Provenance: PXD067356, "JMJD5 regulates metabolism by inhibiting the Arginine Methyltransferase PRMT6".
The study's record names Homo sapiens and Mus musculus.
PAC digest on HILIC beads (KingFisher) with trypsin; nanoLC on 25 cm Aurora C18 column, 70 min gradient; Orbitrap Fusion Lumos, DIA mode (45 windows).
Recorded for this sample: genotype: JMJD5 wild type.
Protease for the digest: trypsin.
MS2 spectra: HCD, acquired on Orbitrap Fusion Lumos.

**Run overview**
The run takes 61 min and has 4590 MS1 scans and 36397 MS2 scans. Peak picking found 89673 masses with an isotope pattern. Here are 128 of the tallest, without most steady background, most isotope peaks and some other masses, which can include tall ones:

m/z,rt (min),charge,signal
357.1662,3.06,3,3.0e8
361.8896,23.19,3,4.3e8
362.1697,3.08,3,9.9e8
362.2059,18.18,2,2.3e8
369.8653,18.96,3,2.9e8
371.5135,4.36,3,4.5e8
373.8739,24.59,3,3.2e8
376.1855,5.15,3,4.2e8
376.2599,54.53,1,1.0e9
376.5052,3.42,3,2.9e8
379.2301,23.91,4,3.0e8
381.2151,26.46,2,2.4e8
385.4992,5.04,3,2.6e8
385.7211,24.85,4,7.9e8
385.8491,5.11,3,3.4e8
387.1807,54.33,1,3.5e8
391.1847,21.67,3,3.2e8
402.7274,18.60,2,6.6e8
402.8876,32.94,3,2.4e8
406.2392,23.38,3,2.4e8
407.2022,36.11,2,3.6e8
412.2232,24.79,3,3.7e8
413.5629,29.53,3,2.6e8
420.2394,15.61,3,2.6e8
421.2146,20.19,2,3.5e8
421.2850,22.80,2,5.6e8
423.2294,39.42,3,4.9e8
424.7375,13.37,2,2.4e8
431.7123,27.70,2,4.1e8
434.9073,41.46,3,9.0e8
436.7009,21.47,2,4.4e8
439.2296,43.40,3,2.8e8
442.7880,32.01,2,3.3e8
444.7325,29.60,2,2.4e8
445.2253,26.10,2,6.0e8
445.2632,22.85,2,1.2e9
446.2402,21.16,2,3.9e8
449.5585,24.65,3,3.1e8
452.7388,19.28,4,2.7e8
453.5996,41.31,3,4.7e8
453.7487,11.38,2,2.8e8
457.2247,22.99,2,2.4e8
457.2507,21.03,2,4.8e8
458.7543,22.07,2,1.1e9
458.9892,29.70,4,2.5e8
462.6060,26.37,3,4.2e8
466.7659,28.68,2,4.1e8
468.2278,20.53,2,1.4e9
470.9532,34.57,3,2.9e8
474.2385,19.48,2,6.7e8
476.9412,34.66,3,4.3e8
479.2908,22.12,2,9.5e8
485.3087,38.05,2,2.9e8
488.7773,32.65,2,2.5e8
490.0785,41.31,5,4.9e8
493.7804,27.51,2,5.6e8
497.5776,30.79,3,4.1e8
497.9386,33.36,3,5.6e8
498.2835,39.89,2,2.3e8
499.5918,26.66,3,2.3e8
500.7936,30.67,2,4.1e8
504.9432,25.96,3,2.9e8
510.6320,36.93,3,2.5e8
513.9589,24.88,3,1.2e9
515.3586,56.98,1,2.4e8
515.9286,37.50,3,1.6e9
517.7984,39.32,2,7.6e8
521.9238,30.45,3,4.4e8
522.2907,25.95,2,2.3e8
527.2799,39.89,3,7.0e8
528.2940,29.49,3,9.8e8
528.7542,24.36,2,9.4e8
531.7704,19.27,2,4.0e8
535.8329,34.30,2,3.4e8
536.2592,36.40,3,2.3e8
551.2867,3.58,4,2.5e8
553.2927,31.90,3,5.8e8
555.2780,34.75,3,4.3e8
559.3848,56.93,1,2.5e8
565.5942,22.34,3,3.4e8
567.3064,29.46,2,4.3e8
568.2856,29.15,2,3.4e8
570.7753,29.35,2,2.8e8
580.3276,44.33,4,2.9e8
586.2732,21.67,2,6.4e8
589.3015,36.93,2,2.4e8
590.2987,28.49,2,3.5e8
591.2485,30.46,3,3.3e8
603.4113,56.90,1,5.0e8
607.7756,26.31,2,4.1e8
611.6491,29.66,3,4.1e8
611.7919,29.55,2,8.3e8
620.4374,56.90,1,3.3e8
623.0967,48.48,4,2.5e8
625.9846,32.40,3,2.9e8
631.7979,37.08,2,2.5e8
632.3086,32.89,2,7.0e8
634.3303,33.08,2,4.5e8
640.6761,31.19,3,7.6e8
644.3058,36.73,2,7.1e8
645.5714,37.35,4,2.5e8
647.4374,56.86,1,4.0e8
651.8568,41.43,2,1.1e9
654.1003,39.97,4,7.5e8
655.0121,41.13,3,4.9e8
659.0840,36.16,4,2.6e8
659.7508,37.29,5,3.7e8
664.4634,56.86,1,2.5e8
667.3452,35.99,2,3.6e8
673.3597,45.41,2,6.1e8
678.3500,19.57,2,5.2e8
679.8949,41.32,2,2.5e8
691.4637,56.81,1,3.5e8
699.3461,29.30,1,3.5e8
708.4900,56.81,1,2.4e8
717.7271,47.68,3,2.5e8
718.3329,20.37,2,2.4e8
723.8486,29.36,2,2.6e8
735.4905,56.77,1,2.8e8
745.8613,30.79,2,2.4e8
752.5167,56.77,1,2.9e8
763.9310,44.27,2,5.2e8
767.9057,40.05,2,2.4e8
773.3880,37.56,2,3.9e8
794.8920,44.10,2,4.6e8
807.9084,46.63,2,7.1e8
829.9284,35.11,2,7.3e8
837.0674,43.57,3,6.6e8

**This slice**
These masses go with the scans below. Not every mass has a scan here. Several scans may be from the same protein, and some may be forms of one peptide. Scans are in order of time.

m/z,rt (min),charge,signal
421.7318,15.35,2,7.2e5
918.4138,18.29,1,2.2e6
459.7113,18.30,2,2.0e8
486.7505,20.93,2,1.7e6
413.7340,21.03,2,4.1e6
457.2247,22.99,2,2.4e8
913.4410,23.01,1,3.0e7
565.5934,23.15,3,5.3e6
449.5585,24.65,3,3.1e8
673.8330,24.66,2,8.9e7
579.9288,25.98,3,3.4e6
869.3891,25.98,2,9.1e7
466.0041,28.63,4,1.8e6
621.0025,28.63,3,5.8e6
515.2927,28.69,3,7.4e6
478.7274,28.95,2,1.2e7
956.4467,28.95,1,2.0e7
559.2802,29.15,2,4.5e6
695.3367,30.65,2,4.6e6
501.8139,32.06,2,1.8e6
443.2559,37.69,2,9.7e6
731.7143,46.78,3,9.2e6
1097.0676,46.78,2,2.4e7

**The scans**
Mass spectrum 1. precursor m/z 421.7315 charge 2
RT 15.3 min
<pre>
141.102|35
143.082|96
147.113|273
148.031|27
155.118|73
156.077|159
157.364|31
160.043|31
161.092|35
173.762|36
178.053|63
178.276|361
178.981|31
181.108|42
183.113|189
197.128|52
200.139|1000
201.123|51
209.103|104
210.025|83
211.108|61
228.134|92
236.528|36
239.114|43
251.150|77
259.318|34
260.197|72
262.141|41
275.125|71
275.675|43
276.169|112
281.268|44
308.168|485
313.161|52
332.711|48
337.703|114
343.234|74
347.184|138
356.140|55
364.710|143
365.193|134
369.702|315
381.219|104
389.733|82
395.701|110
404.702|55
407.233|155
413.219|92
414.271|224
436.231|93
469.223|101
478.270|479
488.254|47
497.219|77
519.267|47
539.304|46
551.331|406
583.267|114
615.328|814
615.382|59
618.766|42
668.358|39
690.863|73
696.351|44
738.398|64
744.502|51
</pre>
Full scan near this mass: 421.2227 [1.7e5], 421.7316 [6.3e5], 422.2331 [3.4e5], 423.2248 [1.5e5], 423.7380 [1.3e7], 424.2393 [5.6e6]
Fragment assignments: y1 +K (147.113), y2 +I (260.197), y3 +M[+15.9949] (407.233), y4 +A (478.270), y5 +H (615.328), y5++ (308.168), y6++ +L (364.710), b2 +NL (228.134), b3 +H (365.193), b4 +A (436.231), b5 +M[+15.9949] (583.267), b6 +I (696.351), y3-CH4SO (343.234), y4-CH4SO (414.271), y5-CH4SO (551.331), y5-CH4SO++ (276.169), y6-CH4SO++ (332.711), b2-NH3 (211.108), b3-H2O (347.184), b5-CH4SO (519.267), a2 (200.139), a6 (668.358), parent-CH4SO++ (389.733), parent-NH3++ (413.219), internal HA-CO (181.108), internal HA (209.103), internal LH (251.150), internal HAM[+15.9949] (356.140), internal LHAM[+15.9949] (469.223)
Top candidate: NLHAM[+15.9949]IK
Probability: 0.99
Could also be: none
Protein: Pre-mRNA-processing factor 40 homolog A (PRPF40A, O75400)

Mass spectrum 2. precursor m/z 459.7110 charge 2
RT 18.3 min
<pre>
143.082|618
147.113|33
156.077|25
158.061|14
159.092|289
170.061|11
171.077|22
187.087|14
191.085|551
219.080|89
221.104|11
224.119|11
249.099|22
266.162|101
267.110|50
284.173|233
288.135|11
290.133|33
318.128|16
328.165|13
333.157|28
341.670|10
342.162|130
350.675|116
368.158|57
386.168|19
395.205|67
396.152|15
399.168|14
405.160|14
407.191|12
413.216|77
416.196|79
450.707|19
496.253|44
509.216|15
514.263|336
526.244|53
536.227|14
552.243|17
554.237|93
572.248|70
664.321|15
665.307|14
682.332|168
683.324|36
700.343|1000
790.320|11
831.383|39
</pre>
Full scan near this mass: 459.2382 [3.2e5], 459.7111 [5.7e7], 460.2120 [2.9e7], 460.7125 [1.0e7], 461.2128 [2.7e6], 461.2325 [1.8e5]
Fragment assignments: y1 +K (147.113), y2 +H (284.173), y3 +E (413.216), y4 +T (514.263), y5 +W (700.343), y5++ (350.675), y6 +M (831.383), y6++ (416.196), b2 +SM (219.080), b3 +W (405.160), y2-H2O (266.162), y3-H2O (395.205), y4-H2O (496.253), y5-H2O (682.332), y5-NH3 (683.324), y5-H2O++ (341.670), y5-NH3++ (342.162), y6-H2O++ (407.191), a2 (191.085), parent-H2O++ (450.707), internal EH-H2O (249.099), internal EH (267.110), internal WT (288.135), internal MW-CO (290.133), internal MW (318.128), internal TEH (368.158), internal WTEH (554.237), immonium W (159.092)
Top candidate: SMWTEHK
Probability: 0.99
Could also be: none
Protein: Pre-mRNA-processing factor 40 homolog A (PRPF40A, O75400)

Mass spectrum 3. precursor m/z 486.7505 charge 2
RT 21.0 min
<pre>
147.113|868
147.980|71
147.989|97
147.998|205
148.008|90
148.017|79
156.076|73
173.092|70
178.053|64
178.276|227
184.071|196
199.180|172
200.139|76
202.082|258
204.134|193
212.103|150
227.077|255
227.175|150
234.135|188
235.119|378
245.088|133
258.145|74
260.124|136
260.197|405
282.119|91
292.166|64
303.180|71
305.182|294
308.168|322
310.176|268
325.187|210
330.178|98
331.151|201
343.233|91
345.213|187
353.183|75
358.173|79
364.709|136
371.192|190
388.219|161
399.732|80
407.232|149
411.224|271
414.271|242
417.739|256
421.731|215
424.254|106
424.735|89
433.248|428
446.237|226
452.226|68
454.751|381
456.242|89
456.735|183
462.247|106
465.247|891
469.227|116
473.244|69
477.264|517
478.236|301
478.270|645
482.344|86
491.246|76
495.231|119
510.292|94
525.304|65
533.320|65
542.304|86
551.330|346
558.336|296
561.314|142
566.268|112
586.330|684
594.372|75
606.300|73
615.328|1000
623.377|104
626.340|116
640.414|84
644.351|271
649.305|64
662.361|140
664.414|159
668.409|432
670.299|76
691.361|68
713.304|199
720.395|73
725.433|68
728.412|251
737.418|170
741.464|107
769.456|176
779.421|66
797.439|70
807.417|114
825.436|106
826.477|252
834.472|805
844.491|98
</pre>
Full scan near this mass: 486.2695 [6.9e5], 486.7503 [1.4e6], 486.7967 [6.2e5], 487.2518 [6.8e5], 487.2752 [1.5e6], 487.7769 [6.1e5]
Compared with scan 1, the neutral mass is about 130.04 Da heavier. Recurring here: scan 1's y1, y2, y3, y4, y5, y5++ and y6++. Moved by the same mass: scan 1's b2 to 358.173 (b3 here), b3 to 495.231 (b4 here), b4 to 566.268 (b5 here), b5 to 713.304 (b6 here).
Fragment assignments: y1 +K (147.113), y2 +I (260.197), y3 +M[+15.9949] (407.232), y4 +A (478.270), y5 +H (615.328), y5++ (308.168), y6 +L (728.412), y6++ (364.709), y7++ +N (421.731), b2 +[+43.0058]-SN (245.088), b3 +L (358.173), b4 +H (495.231), b5 +A (566.268), b6 +M[+15.9949] (713.304), y3-CH4SO (343.233), y4-CH4SO (414.271), y5-CH4SO (551.330), y6-CH4SO (664.414), y7-NH3 (825.436), b2-H2O (227.077), b6-CH4SO (649.305), a3 (330.178), parent-CH4SO++ (454.751), parent-NH3++ (478.236)
Top candidate: [+43.0058]-SNLHAM[+15.9949]IK
Probability: 0.85
Could also be: none
Protein: Pre-mRNA-processing factor 40 homolog A (PRPF40A, O75400)

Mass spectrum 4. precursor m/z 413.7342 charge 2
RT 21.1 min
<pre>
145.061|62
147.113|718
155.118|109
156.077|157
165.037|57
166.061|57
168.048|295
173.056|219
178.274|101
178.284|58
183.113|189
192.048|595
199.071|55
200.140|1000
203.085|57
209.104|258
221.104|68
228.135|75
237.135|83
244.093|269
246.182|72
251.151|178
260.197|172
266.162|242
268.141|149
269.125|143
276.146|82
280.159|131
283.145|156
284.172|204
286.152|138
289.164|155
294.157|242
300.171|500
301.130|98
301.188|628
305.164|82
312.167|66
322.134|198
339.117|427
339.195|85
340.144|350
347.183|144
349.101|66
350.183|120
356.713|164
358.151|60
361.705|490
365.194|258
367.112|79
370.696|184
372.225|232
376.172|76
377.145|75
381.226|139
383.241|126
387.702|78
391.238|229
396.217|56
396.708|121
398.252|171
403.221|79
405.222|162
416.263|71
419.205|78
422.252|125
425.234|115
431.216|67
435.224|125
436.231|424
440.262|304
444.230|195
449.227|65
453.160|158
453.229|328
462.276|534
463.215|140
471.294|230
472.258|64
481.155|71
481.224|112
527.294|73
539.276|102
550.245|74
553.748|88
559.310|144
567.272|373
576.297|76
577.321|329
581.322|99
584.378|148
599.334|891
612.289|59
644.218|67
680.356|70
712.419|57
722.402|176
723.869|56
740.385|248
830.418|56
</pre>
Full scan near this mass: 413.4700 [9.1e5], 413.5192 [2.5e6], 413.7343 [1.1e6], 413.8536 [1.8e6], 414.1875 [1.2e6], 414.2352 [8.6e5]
Relative to scan 1, the neutral mass is about 15.99 Da lighter. The peaks in common include scan 1's b2, b3, b4, y1 and y2. Moved by the same mass: scan 1's b5 to 567.272, b6 to 680.356, y3 to 391.238, y4 to 462.276, y5 to 599.334.
Fragment assignments: y1 +K (147.113), y2 +I (260.197), y3 +M (391.238), y4 +A (462.276), y5 +H (599.334), y5++ (300.171), y6 +L (712.419), y6++ (356.713), b2 +NL (228.135), b3 +H (365.194), b4 +A (436.231), b5 +M (567.272), b6 +I (680.356), b3-H2O (347.183), b4-NH3 (419.205), b5-NH3 (550.245), a2 (200.140), a5 (539.276), parent-NH3++ (405.222), internal HAM (340.144), internal LHAM (453.229)
Top candidate: NLHAMIK
Probability: 0.99
Could also be: none
Protein: Pre-mRNA-processing factor 40 homolog A (PRPF40A, O75400)

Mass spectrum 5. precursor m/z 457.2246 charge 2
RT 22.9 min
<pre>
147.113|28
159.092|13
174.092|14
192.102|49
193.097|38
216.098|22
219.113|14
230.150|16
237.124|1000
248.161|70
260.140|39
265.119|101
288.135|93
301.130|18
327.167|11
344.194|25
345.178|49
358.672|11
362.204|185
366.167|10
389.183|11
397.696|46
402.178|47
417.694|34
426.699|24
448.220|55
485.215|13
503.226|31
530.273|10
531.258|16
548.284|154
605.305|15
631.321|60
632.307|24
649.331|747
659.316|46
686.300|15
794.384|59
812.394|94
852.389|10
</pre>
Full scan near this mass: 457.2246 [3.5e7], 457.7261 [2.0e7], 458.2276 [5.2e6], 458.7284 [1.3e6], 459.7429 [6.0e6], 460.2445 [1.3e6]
Fragment assignments: y1 +K (147.113), y2 +T (248.161), y3 +N (362.204), y4 +W (548.284), y5 +T (649.331), y6 +Y (812.394), b2 +TY (265.119), b3 +T (366.167), y2-H2O (230.150), y3-H2O (344.194), y3-NH3 (345.178), y4-H2O (530.273), y4-NH3 (531.258), y5-H2O (631.321), y5-NH3 (632.307), y6-H2O (794.384), y6-H2O++ (397.696), a2 (237.124), parent-H2O++ (448.220), internal NT (216.098), internal TW-CO (260.140), internal TW (288.135), internal WN (301.130), internal TWN (402.178), internal TWNT (503.226), immonium W (159.092)
Top candidate: TYTWNTK
Probability: 0.99
Could also be: none
Protein: Pre-mRNA-processing factor 40 homolog A (PRPF40A, O75400)

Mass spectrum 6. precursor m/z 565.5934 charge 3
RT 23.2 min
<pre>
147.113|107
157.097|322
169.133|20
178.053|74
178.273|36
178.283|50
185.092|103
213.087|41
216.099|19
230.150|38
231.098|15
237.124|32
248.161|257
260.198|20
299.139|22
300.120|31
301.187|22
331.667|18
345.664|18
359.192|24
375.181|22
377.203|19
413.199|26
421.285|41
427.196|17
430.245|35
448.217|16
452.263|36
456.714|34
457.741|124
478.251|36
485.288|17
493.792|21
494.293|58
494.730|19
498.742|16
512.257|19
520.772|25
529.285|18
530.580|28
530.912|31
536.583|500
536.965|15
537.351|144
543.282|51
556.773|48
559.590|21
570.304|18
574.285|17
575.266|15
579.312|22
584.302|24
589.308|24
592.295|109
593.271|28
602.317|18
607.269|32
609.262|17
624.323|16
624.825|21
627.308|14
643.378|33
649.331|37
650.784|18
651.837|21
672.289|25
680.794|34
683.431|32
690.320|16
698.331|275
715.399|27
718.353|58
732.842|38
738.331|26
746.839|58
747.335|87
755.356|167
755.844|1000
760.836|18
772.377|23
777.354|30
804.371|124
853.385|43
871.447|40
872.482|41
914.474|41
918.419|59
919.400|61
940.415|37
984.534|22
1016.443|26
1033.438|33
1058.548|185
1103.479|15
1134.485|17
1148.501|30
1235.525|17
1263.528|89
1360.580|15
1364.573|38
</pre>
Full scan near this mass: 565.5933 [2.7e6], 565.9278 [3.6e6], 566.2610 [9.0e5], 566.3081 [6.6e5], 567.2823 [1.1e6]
Fragment assignments: y1 +K (147.113), y2 +T (248.161), y3 +E (377.203), y4 +T (478.251), y5 +N (592.295), y6 +Y (755.356), y7 +Y (918.419), y11++ (698.331), y12++ +D (755.844), y13++ +P (804.371), y13+++ (536.583), b2 +SP (185.092), b3 +D (300.120), b7 (777.354), b8 +Y (940.415), b9 +Y (1103.479), b10++ +N (609.262), y2-H2O (230.150), y3-H2O (359.192), y5-H2O (574.285), y5-NH3 (575.266), y6-NH3 (738.331), y12-H2O++ (746.839), y12-NH3++ (747.335), b11-H2O++ (650.784), a2 (157.097), parent-H2O+++ (559.590), internal PD (213.087), internal NT (216.099), internal TE (231.098), internal PDGRTY (690.320)
Top candidate: SPDGRTYYYNTETK
Probability: 0.99
Could also be: none
Protein: Pre-mRNA-processing factor 40 homolog A (PRPF40A, O75400)

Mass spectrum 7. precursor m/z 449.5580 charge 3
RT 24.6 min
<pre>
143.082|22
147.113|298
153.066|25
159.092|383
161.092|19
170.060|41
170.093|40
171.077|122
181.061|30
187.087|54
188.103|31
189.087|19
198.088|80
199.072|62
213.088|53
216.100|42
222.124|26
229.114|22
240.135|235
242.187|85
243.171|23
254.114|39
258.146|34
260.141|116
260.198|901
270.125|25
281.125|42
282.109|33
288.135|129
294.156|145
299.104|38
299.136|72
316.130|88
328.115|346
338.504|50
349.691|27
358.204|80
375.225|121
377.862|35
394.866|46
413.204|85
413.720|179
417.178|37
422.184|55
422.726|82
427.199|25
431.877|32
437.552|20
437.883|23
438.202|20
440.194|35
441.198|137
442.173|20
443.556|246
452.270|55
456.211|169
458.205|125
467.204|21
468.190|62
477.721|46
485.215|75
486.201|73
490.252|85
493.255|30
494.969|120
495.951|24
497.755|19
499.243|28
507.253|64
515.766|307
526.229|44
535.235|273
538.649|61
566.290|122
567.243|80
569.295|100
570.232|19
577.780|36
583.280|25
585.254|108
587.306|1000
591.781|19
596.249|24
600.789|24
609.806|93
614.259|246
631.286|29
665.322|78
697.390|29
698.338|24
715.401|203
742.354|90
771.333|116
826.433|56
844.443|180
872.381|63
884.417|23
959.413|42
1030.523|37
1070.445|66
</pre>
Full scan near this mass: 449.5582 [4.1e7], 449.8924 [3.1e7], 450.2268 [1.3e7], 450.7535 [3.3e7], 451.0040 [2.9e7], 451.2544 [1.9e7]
Fragment assignments: y1 +K (147.113), y2 +L (260.198), y3 +D (375.225), y4 +D (490.252), y5 +P (587.306), y5++ (294.156), y6 +K (715.401), y6++ (358.204), y7 +E (844.443), y7++ (422.726), y8 +W (1030.523), y8++ (515.766), y9++ +T (566.290), y9+++ (377.862), y10++ +S (609.806), b2 +QS (216.100), b10++ (600.789), y2-H2O (242.187), y2-NH3 (243.171), y5-H2O (569.295), y6-H2O (697.390), y6-NH3++ (349.691), y7-H2O (826.433), y7-H2O++ (413.720), y8-NH3++ (507.253), b2-H2O (198.088), b2-NH3 (199.072), b3-H2O (299.136), b4-H2O (485.215), b4-NH3 (486.201), b5-H2O (614.259), b6-H2O (742.354), b8-H2O++ (477.721), b9-NH3 (1070.445), b9-H2O++ (535.235), b10-H2O++ (591.781), a2 (188.103), parent-H2O+++ (443.556), internal ST-CO (161.092), internal ST-H2O (171.077), internal ST (189.087), internal PD (213.088), internal EK-H2O (240.135), internal EK (258.146), internal TW-CO (260.141), internal TW-H2O (270.125), internal TW (288.135), internal WE (316.130), internal PDD (328.115), internal TWE (417.178), internal PDDL (441.198), internal KPDD (456.211), immonium W (159.092)
Top candidate: QSTWEKPDDLK
Probability: 0.99
Could also be: none
Protein: Pre-mRNA-processing factor 40 homolog A (PRPF40A, O75400)

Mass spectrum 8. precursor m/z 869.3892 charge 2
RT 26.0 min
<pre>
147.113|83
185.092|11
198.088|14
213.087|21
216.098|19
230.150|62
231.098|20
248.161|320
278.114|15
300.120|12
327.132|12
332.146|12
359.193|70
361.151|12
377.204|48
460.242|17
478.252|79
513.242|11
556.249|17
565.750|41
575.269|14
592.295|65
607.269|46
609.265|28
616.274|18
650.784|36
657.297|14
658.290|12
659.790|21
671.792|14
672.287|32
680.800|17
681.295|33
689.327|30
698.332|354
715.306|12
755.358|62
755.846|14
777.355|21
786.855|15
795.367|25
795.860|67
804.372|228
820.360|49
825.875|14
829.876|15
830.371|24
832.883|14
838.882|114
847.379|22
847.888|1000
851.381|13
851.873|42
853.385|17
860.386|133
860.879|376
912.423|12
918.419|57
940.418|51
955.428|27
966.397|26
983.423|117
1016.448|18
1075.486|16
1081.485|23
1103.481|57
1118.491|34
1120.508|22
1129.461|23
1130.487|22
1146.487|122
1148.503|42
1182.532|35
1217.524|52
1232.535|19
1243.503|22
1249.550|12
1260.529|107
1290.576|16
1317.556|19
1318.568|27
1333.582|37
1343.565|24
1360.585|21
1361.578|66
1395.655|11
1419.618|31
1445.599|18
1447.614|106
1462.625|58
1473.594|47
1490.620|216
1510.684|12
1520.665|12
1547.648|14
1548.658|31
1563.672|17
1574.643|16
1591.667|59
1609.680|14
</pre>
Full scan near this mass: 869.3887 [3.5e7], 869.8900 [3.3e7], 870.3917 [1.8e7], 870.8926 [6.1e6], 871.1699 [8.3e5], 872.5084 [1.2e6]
Relative to scan 6, this peptide measures about 43.01 Da heavier. The peaks in common include scan 6's y3, y4, y5, y6, y7, y11++, y12++ and y13++. Moved by the same mass: scan 6's b7 to 820.360, b8 to 983.423, b9 to 1146.487.
Fragment assignments: y1 +K (147.113), y2 +T (248.161), y3 +E (377.204), y4 +T (478.252), y5 +N (592.295), y6 +Y (755.358), y7 +Y (918.419), y8 +Y (1081.485), y9 +T (1182.532), y11 +GR (1395.655), y11++ (698.332), y12 +D (1510.684), y12++ (755.846), y13++ +P (804.372), b5 (556.249), b6 +T (657.297), b7 +Y (820.360), b8 +Y (983.423), b9 +Y (1146.487), b10 +N (1260.529), b11 +T (1361.578), b11++ (681.295), b12 +E (1490.620), b13 +T (1591.667), y2-H2O (230.150), y3-H2O (359.193), y4-H2O (460.242), y5-NH3 (575.269), y11-H2O++ (689.327), y13-H2O++ (795.367), y13-NH3++ (795.860), b8-NH3 (966.397), b9-NH3 (1129.461), b10-NH3 (1243.503), b11-H2O (1343.565), b11-H2O++ (672.287), b12-NH3 (1473.594), b13-NH3 (1574.643), a8 (955.428), a9 (1118.491), a10 (1232.535), a11 (1333.582), a12 (1462.625), a13 (1563.672), parent-H2O++ (860.386), parent-NH3++ (860.879), internal PD-CO (185.092), internal NT-H2O (198.088), internal PD (213.087), internal NT (216.098), internal TE (231.098), internal YN (278.114), internal YY (327.132), internal TET (332.146)
Top candidate: [+43.0058]-SPDGRTYYYNTETK
Probability: 0.90
Could also be: none
Protein: Pre-mRNA-processing factor 40 homolog A (PRPF40A, O75400)

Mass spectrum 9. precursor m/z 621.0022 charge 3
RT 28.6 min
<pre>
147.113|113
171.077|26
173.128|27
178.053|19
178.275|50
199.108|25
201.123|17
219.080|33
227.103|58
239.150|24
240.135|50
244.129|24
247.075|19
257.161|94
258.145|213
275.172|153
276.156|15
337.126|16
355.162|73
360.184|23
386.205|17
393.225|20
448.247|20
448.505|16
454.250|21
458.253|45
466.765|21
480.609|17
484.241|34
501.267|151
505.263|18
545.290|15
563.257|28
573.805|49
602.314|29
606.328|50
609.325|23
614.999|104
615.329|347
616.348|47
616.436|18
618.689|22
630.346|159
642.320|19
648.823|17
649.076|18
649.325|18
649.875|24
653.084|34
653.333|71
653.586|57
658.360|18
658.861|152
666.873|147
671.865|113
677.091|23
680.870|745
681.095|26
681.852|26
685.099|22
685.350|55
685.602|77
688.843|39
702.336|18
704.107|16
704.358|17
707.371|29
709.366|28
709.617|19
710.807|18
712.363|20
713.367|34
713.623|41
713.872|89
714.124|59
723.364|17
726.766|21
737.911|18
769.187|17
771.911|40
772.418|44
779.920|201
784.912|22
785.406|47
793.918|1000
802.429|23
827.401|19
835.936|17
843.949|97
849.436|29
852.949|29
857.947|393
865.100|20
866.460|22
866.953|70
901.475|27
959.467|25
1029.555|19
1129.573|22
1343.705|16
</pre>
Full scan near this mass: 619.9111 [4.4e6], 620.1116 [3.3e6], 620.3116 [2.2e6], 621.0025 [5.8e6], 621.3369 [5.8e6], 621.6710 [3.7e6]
Fragment assignments: y1 +K (147.113), y2 +Q (275.172), y4 +PE (501.267), y5 +T (602.314), y7 +GL (772.418), y10 +SGL (1029.555), y12++ +RI (649.875), y15++ +YNE (852.949), b4 (563.257), b5++ +R (360.184), b9++ (545.290), b10++ +G (573.805), b11++ +L (630.346), b12++ +T (680.870), b14++ +PE (793.918), b15++ +Q (857.947), y2-H2O (257.161), y2-NH3 (258.145), y3-H2O (386.205), y4-NH3 (484.241), y15-H2O++ (843.949), b5-NH3 (702.336), b8-NH3 (959.467), b10-NH3 (1129.573), b12-NH3 (1343.705), b12-H2O++ (671.865), b14-H2O++ (784.912), b14-NH3++ (785.406), b15-NH3++ (849.436), parent-H2O+++ (614.999), parent-NH3+++ (615.329), internal IS-CO (173.128), internal TP (199.108), internal IS (201.123), internal PE (227.103), internal PEQ (355.162)
Top candidate: RYNERISGLGLTPEQK
Probability: 0.99
Could also be: none
Protein: Apoptosis-inducing factor 1, mitochondrial (AIFM1, O95831)

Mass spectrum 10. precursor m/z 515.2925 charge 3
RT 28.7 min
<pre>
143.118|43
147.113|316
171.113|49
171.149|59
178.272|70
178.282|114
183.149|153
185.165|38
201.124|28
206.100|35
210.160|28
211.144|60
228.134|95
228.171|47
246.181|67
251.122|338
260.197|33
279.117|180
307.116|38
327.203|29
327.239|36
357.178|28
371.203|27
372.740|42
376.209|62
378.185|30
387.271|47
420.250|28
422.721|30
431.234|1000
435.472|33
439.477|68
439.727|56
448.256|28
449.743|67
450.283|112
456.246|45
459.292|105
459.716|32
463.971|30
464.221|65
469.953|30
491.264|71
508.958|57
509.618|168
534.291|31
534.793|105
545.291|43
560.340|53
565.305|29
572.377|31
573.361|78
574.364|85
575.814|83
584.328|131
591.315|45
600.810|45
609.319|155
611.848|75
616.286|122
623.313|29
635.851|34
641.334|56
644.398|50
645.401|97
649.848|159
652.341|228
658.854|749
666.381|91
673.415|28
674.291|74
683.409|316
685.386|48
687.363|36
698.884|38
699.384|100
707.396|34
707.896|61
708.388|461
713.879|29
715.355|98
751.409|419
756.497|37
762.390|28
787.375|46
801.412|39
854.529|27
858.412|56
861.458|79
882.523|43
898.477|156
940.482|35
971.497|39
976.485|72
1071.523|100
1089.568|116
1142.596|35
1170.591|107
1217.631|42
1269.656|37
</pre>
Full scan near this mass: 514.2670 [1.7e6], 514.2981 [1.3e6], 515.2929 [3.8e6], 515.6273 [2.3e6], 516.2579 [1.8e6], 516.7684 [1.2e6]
Fragment assignments: y1 +K (147.113), y2 +V (246.181), y4 +NM (491.264), y6 +RD (762.390), y7 +V (861.458), y7++ (431.234), y8 +D (976.485), y9 +L (1089.568), y9++ (545.291), y10 +Q (1217.631), y10++ (609.319), y11++ +V (658.854), y12++ +V (708.388), b2 +KV (228.171), b3 +V (327.239), b6 +QLD (683.409), b10++ (584.328), b11++ +M (649.848), b12++ +V (699.384), y7-NH3++ (422.721), y10-NH3++ (600.810), b2-H2O (210.160), b2-NH3 (211.144), b6-NH3 (666.381), b10-NH3++ (575.814), b11-NH3++ (641.334), parent-NH3+++ (509.618), internal VQ (228.134), internal VVQ (327.203), internal QLD (357.178), internal DVR (371.203), internal VQLD (456.246)
Top candidate: KVVQLDVRDNMVK
Probability: 0.99
Could also be: none
Protein: Apoptosis-inducing factor 1, mitochondrial (AIFM1, O95831)
Likely also present: RVC[+57.0215]EEIAIIPSKK, 3+, precursor 514.96. Ions: y4 (459.292), y5 (572.377), b5 (674.291), y7 (756.497), b6 (787.375), b7 (858.412), b8 (971.497)

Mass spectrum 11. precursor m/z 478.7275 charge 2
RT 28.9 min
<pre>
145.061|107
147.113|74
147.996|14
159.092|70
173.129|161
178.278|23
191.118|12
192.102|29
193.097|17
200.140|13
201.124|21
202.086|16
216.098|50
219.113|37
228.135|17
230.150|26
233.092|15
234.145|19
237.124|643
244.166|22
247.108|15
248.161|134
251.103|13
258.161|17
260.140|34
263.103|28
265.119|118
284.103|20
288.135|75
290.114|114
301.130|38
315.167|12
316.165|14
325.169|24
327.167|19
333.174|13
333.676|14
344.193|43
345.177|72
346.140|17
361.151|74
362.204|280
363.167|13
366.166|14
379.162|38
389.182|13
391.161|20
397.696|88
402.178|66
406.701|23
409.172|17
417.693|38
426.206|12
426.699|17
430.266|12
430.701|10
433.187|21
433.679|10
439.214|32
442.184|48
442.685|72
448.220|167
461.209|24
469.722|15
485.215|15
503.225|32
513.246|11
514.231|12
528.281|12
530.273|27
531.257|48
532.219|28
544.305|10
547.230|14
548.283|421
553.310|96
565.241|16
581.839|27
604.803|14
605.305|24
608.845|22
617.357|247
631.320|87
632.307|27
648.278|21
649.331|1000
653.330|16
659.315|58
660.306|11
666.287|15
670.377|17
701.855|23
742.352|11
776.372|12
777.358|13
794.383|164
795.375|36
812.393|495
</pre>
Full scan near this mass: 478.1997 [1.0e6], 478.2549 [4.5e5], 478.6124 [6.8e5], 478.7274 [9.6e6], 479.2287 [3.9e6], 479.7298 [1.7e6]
Compared with scan 5, the neutral mass is about 43.01 Da heavier. The peaks in common include scan 5's y1, y2, y3, y4, y5 and y6. Moved by the same mass: that scan's b3 to 409.172.
Fragment assignments: y1 +K (147.113), y2 +T (248.161), y3 +N (362.204), y4 +W (548.283), y5 +T (649.331), y5++ (325.169), y6 +Y (812.393), y6++ (406.701), b1 +[+43.0058]-T (145.061), b3 +YT (409.172), y2-H2O (230.150), y3-H2O (344.193), y3-NH3 (345.177), y4-H2O (530.273), y4-NH3 (531.257), y5-H2O (631.320), y5-NH3 (632.307), y5-H2O++ (316.165), y6-H2O (794.383), y6-NH3 (795.375), y6-H2O++ (397.696), b2-H2O (290.114), b3-H2O (391.161), parent-H2O++ (469.722), internal NT (216.098), internal YT-CO (237.124), internal YT-H2O (247.108), internal TW-CO (260.140), internal YT (265.119), internal TW (288.135), internal WN (301.130), internal TWN (402.178), internal TWNT (503.225), internal YTWN (565.241), immonium W (159.092)
Top candidate: [+43.0058]-TYTWNTK
Probability: 0.90
Could also be: none
Protein: Pre-mRNA-processing factor 40 homolog A (PRPF40A, O75400)

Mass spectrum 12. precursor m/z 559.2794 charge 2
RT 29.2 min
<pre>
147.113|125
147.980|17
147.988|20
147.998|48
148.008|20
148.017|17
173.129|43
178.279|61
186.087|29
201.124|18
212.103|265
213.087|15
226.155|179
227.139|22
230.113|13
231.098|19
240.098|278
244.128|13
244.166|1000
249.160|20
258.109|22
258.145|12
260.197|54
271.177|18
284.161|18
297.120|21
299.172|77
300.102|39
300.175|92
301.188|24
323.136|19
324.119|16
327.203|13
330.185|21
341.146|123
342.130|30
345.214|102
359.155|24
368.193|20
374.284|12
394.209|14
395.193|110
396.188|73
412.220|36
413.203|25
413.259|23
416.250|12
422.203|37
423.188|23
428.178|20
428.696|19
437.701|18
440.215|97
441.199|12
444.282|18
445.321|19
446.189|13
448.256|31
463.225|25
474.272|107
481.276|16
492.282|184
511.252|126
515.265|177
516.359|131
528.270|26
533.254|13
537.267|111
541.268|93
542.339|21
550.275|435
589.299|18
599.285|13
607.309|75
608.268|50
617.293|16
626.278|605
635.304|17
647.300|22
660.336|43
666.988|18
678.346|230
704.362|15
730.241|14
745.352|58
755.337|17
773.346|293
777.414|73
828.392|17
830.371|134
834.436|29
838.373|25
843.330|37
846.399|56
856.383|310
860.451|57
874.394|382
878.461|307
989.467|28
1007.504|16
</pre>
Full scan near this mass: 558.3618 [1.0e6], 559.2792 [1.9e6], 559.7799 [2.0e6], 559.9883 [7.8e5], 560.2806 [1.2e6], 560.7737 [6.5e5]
Fragment assignments: y1 +K (147.113), y2 +P (244.166), y3 +T (345.214), y4 +F (492.282), y5 +D (607.309), y6 +A (678.346), y7 +V (777.414), y8 +T (878.461), b2 +QE[-18.0106] (240.098), b3 +T (341.146), b4 +V (440.215), b5 +A (511.252), b6 +D (626.278), b7 +F (773.346), b8 +T (874.394), y2-H2O (226.155), y2-NH3 (227.139), y3-H2O (327.203), y4-H2O (474.272), y5-H2O (589.299), y6-H2O (660.336), y8-H2O (860.451), b3-H2O (323.136), b3-NH3 (324.119), b4-H2O (422.203), b4-NH3 (423.188), b6-H2O (608.268), b7-H2O (755.337), b8-H2O (856.383), a2 (212.103), a4 (412.220), a7 (745.352), a8 (846.399), parent-H2O++ (550.275), internal TV-CO (173.129), internal TV (201.124), internal E[-18.0106]T (213.087)
Top candidate: QE[-18.0106]TVADFTPK
Probability: 0.50
Could also be: QET[-18.0106]VADFTPK, 0.30
Protein: Pre-mRNA-processing factor 40 homolog A (PRPF40A, O75400), if the peptide is right

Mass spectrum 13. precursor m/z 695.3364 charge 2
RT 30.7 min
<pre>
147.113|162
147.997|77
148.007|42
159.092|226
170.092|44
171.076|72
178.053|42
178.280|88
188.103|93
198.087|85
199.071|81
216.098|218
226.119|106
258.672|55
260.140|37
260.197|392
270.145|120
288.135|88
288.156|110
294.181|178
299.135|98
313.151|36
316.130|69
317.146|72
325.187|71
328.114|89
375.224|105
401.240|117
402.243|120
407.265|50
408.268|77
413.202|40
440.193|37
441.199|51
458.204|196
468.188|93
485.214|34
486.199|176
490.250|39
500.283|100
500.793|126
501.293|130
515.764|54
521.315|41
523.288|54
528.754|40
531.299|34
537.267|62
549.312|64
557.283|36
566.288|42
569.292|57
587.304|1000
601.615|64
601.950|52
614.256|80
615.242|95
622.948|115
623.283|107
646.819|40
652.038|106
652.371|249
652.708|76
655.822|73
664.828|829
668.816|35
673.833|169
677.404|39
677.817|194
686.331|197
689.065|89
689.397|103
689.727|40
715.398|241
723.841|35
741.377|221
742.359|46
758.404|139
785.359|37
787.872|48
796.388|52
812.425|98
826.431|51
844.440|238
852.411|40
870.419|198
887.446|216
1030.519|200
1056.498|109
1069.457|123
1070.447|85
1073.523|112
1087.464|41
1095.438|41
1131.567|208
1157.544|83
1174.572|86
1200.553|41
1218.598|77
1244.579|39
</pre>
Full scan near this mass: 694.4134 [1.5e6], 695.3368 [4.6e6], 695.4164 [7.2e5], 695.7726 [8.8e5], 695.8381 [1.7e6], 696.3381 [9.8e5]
Against scan 7, this peptide measures about 43.01 Da heavier. Recurring here: that scan's b2, y1, y2, y3, y4 and y5. Shifted by that mass, divided by the ion's charge: that scan's y6 to 758.404, y7 to 887.446, y8 to 1073.523, y8++ to 537.267.
Fragment assignments: y1 +K (147.113), y2 +L (260.197), y3 +D (375.224), y4 +D (490.250), y5 +P (587.304), y6 +K[+43.0058] (758.404), y7 +E (887.446), y8 +W (1073.523), y8++ (537.267), y9 +T (1174.572), b2 +QS (216.098), b3 +T (317.146), y5-H2O (569.292), y6-NH3 (741.377), y7-NH3 (870.419), y8-NH3 (1056.498), y8-NH3++ (528.754), y9-NH3 (1157.544), y10-NH3 (1244.579), b2-H2O (198.087), b2-NH3 (199.071), b3-H2O (299.135), b4-H2O (485.214), b4-NH3 (486.199), b5-H2O (614.256), b5-NH3 (615.242), b6-H2O (785.359), a2 (188.103), parent-H2O++ (686.331), internal PDD (328.114), internal PDDL (441.199), immonium W (159.092)
Top candidate: QSTWEK[+43.0058]PDDLK
Probability: 0.90
Could also be: none
Protein: Pre-mRNA-processing factor 40 homolog A (PRPF40A, O75400)

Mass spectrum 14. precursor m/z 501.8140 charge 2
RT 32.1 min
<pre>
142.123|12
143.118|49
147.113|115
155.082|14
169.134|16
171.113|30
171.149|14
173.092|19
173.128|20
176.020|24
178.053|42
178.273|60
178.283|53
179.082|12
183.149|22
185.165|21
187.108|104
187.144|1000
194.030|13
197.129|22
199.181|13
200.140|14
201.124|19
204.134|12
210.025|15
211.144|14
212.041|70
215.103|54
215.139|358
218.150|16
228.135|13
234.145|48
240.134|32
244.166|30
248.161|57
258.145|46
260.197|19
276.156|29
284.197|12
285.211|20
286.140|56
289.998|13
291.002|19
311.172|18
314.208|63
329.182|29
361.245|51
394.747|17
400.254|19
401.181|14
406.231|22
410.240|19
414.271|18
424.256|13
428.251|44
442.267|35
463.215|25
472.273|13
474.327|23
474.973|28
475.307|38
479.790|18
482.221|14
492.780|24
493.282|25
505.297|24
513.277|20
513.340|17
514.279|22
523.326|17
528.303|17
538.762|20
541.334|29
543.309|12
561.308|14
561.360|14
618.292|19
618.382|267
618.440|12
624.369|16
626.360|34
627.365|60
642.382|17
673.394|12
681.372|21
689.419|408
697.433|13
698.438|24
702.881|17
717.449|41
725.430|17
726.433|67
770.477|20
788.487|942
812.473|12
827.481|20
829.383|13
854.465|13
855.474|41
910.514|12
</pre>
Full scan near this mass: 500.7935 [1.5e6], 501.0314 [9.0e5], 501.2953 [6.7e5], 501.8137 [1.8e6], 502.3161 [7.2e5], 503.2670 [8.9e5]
Fragment assignments: y1 +K (147.113), y2 +T (248.161), y3 +I (361.245), y4 +L (474.327), y5 +S (561.360), y6 +G (618.382), y7 +A (689.419), y8 +V (788.487), y8++ (394.747), b2 +TI (215.139), b3 +V (314.208), b5 +AG (442.267), b7 +SL (642.382), y8-H2O (770.477), b2-H2O (197.129), b5-H2O (424.256), b7-H2O (624.369), a2 (187.144), a5 (414.271), internal VA-CO (143.118), internal VA (171.113), internal SL-CO (173.128), internal SL (201.124), internal VAG (228.135), internal GSL-H2O (240.134), internal GSL (258.145), internal IVA (284.197), internal AGSL (329.182)
Top candidate: TIVAGSLITK
Probability: 0.99
Could also be: none
Protein: Pre-mRNA-processing factor 40 homolog A (PRPF40A, O75400)

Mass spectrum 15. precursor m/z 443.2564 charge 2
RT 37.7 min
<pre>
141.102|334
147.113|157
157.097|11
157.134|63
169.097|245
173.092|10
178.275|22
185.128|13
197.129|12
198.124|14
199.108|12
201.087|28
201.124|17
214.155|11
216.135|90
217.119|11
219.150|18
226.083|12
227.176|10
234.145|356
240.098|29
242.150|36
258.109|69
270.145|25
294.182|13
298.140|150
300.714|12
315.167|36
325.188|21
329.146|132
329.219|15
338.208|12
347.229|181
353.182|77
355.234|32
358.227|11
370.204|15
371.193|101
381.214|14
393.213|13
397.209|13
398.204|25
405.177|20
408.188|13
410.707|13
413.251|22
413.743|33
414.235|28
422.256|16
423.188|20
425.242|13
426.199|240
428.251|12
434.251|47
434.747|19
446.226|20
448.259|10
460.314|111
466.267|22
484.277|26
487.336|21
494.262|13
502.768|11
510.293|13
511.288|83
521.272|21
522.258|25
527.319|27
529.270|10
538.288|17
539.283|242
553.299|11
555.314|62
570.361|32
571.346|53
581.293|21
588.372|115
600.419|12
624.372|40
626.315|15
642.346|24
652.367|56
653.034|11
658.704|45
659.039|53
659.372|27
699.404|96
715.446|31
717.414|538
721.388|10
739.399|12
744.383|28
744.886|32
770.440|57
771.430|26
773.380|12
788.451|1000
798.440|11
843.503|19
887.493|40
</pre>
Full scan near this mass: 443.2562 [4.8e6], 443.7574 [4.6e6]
Fragment assignments: y1 +K (147.113), y2 +S (234.145), y3 +L (347.229), y4 +L (460.314), y5 +Q (588.372), y6 +E (717.414), y7 +A (788.451), b2 +PA (169.097), b3 +E (298.140), b4 +Q (426.199), b5 +L (539.283), b6 +L (652.367), b7 +S (739.399), y2-H2O (216.135), y2-NH3 (217.119), y3-H2O (329.219), y5-H2O (570.361), y5-NH3 (571.346), y6-H2O (699.404), y7-H2O (770.440), y7-NH3 (771.430), b4-H2O (408.188), b5-H2O (521.272), b5-NH3 (522.258), b7-H2O (721.388), a2 (141.102), a3 (270.145), a4 (398.204), a5 (511.288), a6 (624.372), parent-H2O++ (434.251), parent-NH3++ (434.747), internal AE-CO (173.092), internal AE (201.087), internal LS (201.124), internal QL-CO (214.155), internal LL (227.176), internal EQ-H2O (240.098), internal QL (242.150), internal EQ (258.109), internal AEQ (329.146), internal EQL-H2O (353.182), internal QLL (355.234), internal EQL (371.193), internal EQLL (484.277)
Top candidate: PAEQLLSK
Probability: 0.99
Could also be: none
Protein: Pre-mRNA-processing factor 40 homolog A (PRPF40A, O75400)

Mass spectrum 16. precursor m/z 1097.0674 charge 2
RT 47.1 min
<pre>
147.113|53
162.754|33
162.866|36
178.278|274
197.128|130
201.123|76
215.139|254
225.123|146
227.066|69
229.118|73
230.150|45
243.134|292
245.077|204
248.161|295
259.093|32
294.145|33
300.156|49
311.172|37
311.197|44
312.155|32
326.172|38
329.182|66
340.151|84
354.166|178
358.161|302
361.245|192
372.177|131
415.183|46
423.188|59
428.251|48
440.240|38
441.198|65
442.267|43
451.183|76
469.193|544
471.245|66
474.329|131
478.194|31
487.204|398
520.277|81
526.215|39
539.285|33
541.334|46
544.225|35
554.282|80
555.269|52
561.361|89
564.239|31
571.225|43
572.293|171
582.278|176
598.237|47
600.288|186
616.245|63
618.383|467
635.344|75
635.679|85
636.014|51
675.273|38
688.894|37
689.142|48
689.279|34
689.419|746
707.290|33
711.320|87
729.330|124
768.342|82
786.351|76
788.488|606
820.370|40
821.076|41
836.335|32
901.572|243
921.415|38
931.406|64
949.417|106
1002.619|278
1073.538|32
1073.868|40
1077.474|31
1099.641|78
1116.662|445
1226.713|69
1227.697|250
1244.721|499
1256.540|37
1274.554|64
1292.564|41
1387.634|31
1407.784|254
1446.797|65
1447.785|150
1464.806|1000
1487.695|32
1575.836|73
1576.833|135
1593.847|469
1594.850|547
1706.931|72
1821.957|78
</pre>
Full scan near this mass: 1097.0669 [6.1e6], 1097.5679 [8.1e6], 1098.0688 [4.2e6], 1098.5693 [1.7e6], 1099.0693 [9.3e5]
Against scan 14, this peptide measures about 1190.51 Da heavier. Recurring here: scan 14's y1, y2, y3, y4, y5, y6, y7 and y8.
Fragment assignments: y1 +K (147.113), y2 +T (248.161), y3 +I (361.245), y4 +L (474.329), y5 +S (561.361), y6 +G (618.383), y7 +A (689.419), y8 +V (788.488), y9 +I (901.572), y10 +T (1002.619), y11 +N (1116.662), y12 +Q (1244.721), y13 +Y (1407.784), y14 +G (1464.806), y15 +E (1593.847), y16 +L (1706.931), y17 +D (1821.957), b2 +EL (243.134), b3 +E (372.177), b4 +D (487.204), b5 +L (600.288), b6 +E (729.330), b7 +G (786.351), b8 +Y (949.417), b9 +Q (1077.474), b11 +NT (1292.564), y2-H2O (230.150), y11-NH3 (1099.641), y12-H2O (1226.713), y12-NH3 (1227.697), y14-H2O (1446.797), y14-NH3 (1447.785), y15-H2O (1575.836), y15-NH3 (1576.833), b2-H2O (225.123), b3-H2O (354.166), b4-H2O (469.193), b5-H2O (582.278), b6-H2O (711.320), b7-H2O (768.342), b8-H2O (931.406), b11-H2O (1274.554), b12-H2O (1387.634), b13-NH3 (1487.695), a2 (215.139), a5 (572.293), a8 (921.415), internal SL (201.123), internal ED-H2O (227.066), internal DL (229.118), internal ED (245.077), internal LEG (300.156), internal NTI-H2O (311.172), internal NTI (329.182), internal LED-H2O (340.151), internal LED (358.161), internal DLEG (415.183), internal NTIV (428.251), internal LEDL (471.245), internal EGYQ (478.194), y15 isotope (1594.850)
Top candidate: ELEDLEGYQNTIVAGSLITK
Probability: 0.99
Could also be: none
Protein: Pre-mRNA-processing factor 40 homolog A (PRPF40A, O75400)

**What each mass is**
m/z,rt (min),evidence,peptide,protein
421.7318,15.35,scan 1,NLHAM[+15.9949]IK,PRPF40A
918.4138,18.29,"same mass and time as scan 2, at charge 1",SMWTEHK,PRPF40A
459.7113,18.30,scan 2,SMWTEHK,PRPF40A
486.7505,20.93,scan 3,[+43.0058]-SNLHAM[+15.9949]IK,PRPF40A
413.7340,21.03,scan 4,NLHAMIK,PRPF40A
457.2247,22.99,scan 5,TYTWNTK,PRPF40A
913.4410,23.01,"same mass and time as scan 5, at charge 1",TYTWNTK,PRPF40A
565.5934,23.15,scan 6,SPDGRTYYYNTETK,PRPF40A
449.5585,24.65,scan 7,QSTWEKPDDLK,PRPF40A
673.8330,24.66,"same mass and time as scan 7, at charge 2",QSTWEKPDDLK,PRPF40A
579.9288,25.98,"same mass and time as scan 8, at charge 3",[+43.0058]-SPDGRTYYYNTETK,PRPF40A
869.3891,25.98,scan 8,[+43.0058]-SPDGRTYYYNTETK,PRPF40A
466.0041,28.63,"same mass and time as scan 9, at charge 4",RYNERISGLGLTPEQK,AIFM1
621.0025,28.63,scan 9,RYNERISGLGLTPEQK,AIFM1
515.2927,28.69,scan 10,KVVQLDVRDNMVK,AIFM1
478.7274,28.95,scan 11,[+43.0058]-TYTWNTK,PRPF40A
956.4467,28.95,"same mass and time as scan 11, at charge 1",[+43.0058]-TYTWNTK,PRPF40A
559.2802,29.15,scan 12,QE[-18.0106]TVADFTPK (uncertain),"PRPF40A, if the peptide is right"
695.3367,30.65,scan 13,QSTWEK[+43.0058]PDDLK,PRPF40A
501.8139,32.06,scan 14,TIVAGSLITK,PRPF40A
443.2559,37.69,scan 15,PAEQLLSK,PRPF40A
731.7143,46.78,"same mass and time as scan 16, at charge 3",ELEDLEGYQNTIVAGSLITK,PRPF40A
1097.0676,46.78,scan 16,ELEDLEGYQNTIVAGSLITK,PRPF40A

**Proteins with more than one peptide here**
- Scans 1, 2, 3, 4, 5, 6, 7, 8, 11, 13, 14, 15 and 16: 9 peptides of Pre-mRNA-processing factor 40 homolog A (PRPF40A, O75400). These scans cover residues 144-175, 177-184, 214-241 and 387-393 of its 957 residues. Scan 12 may belong here too.
- Scans 9 and 10: 2 peptides of Apoptosis-inducing factor 1, mitochondrial (AIFM1, O95831). These scans cover residues 94-109 and 232-244 of its 613 residues.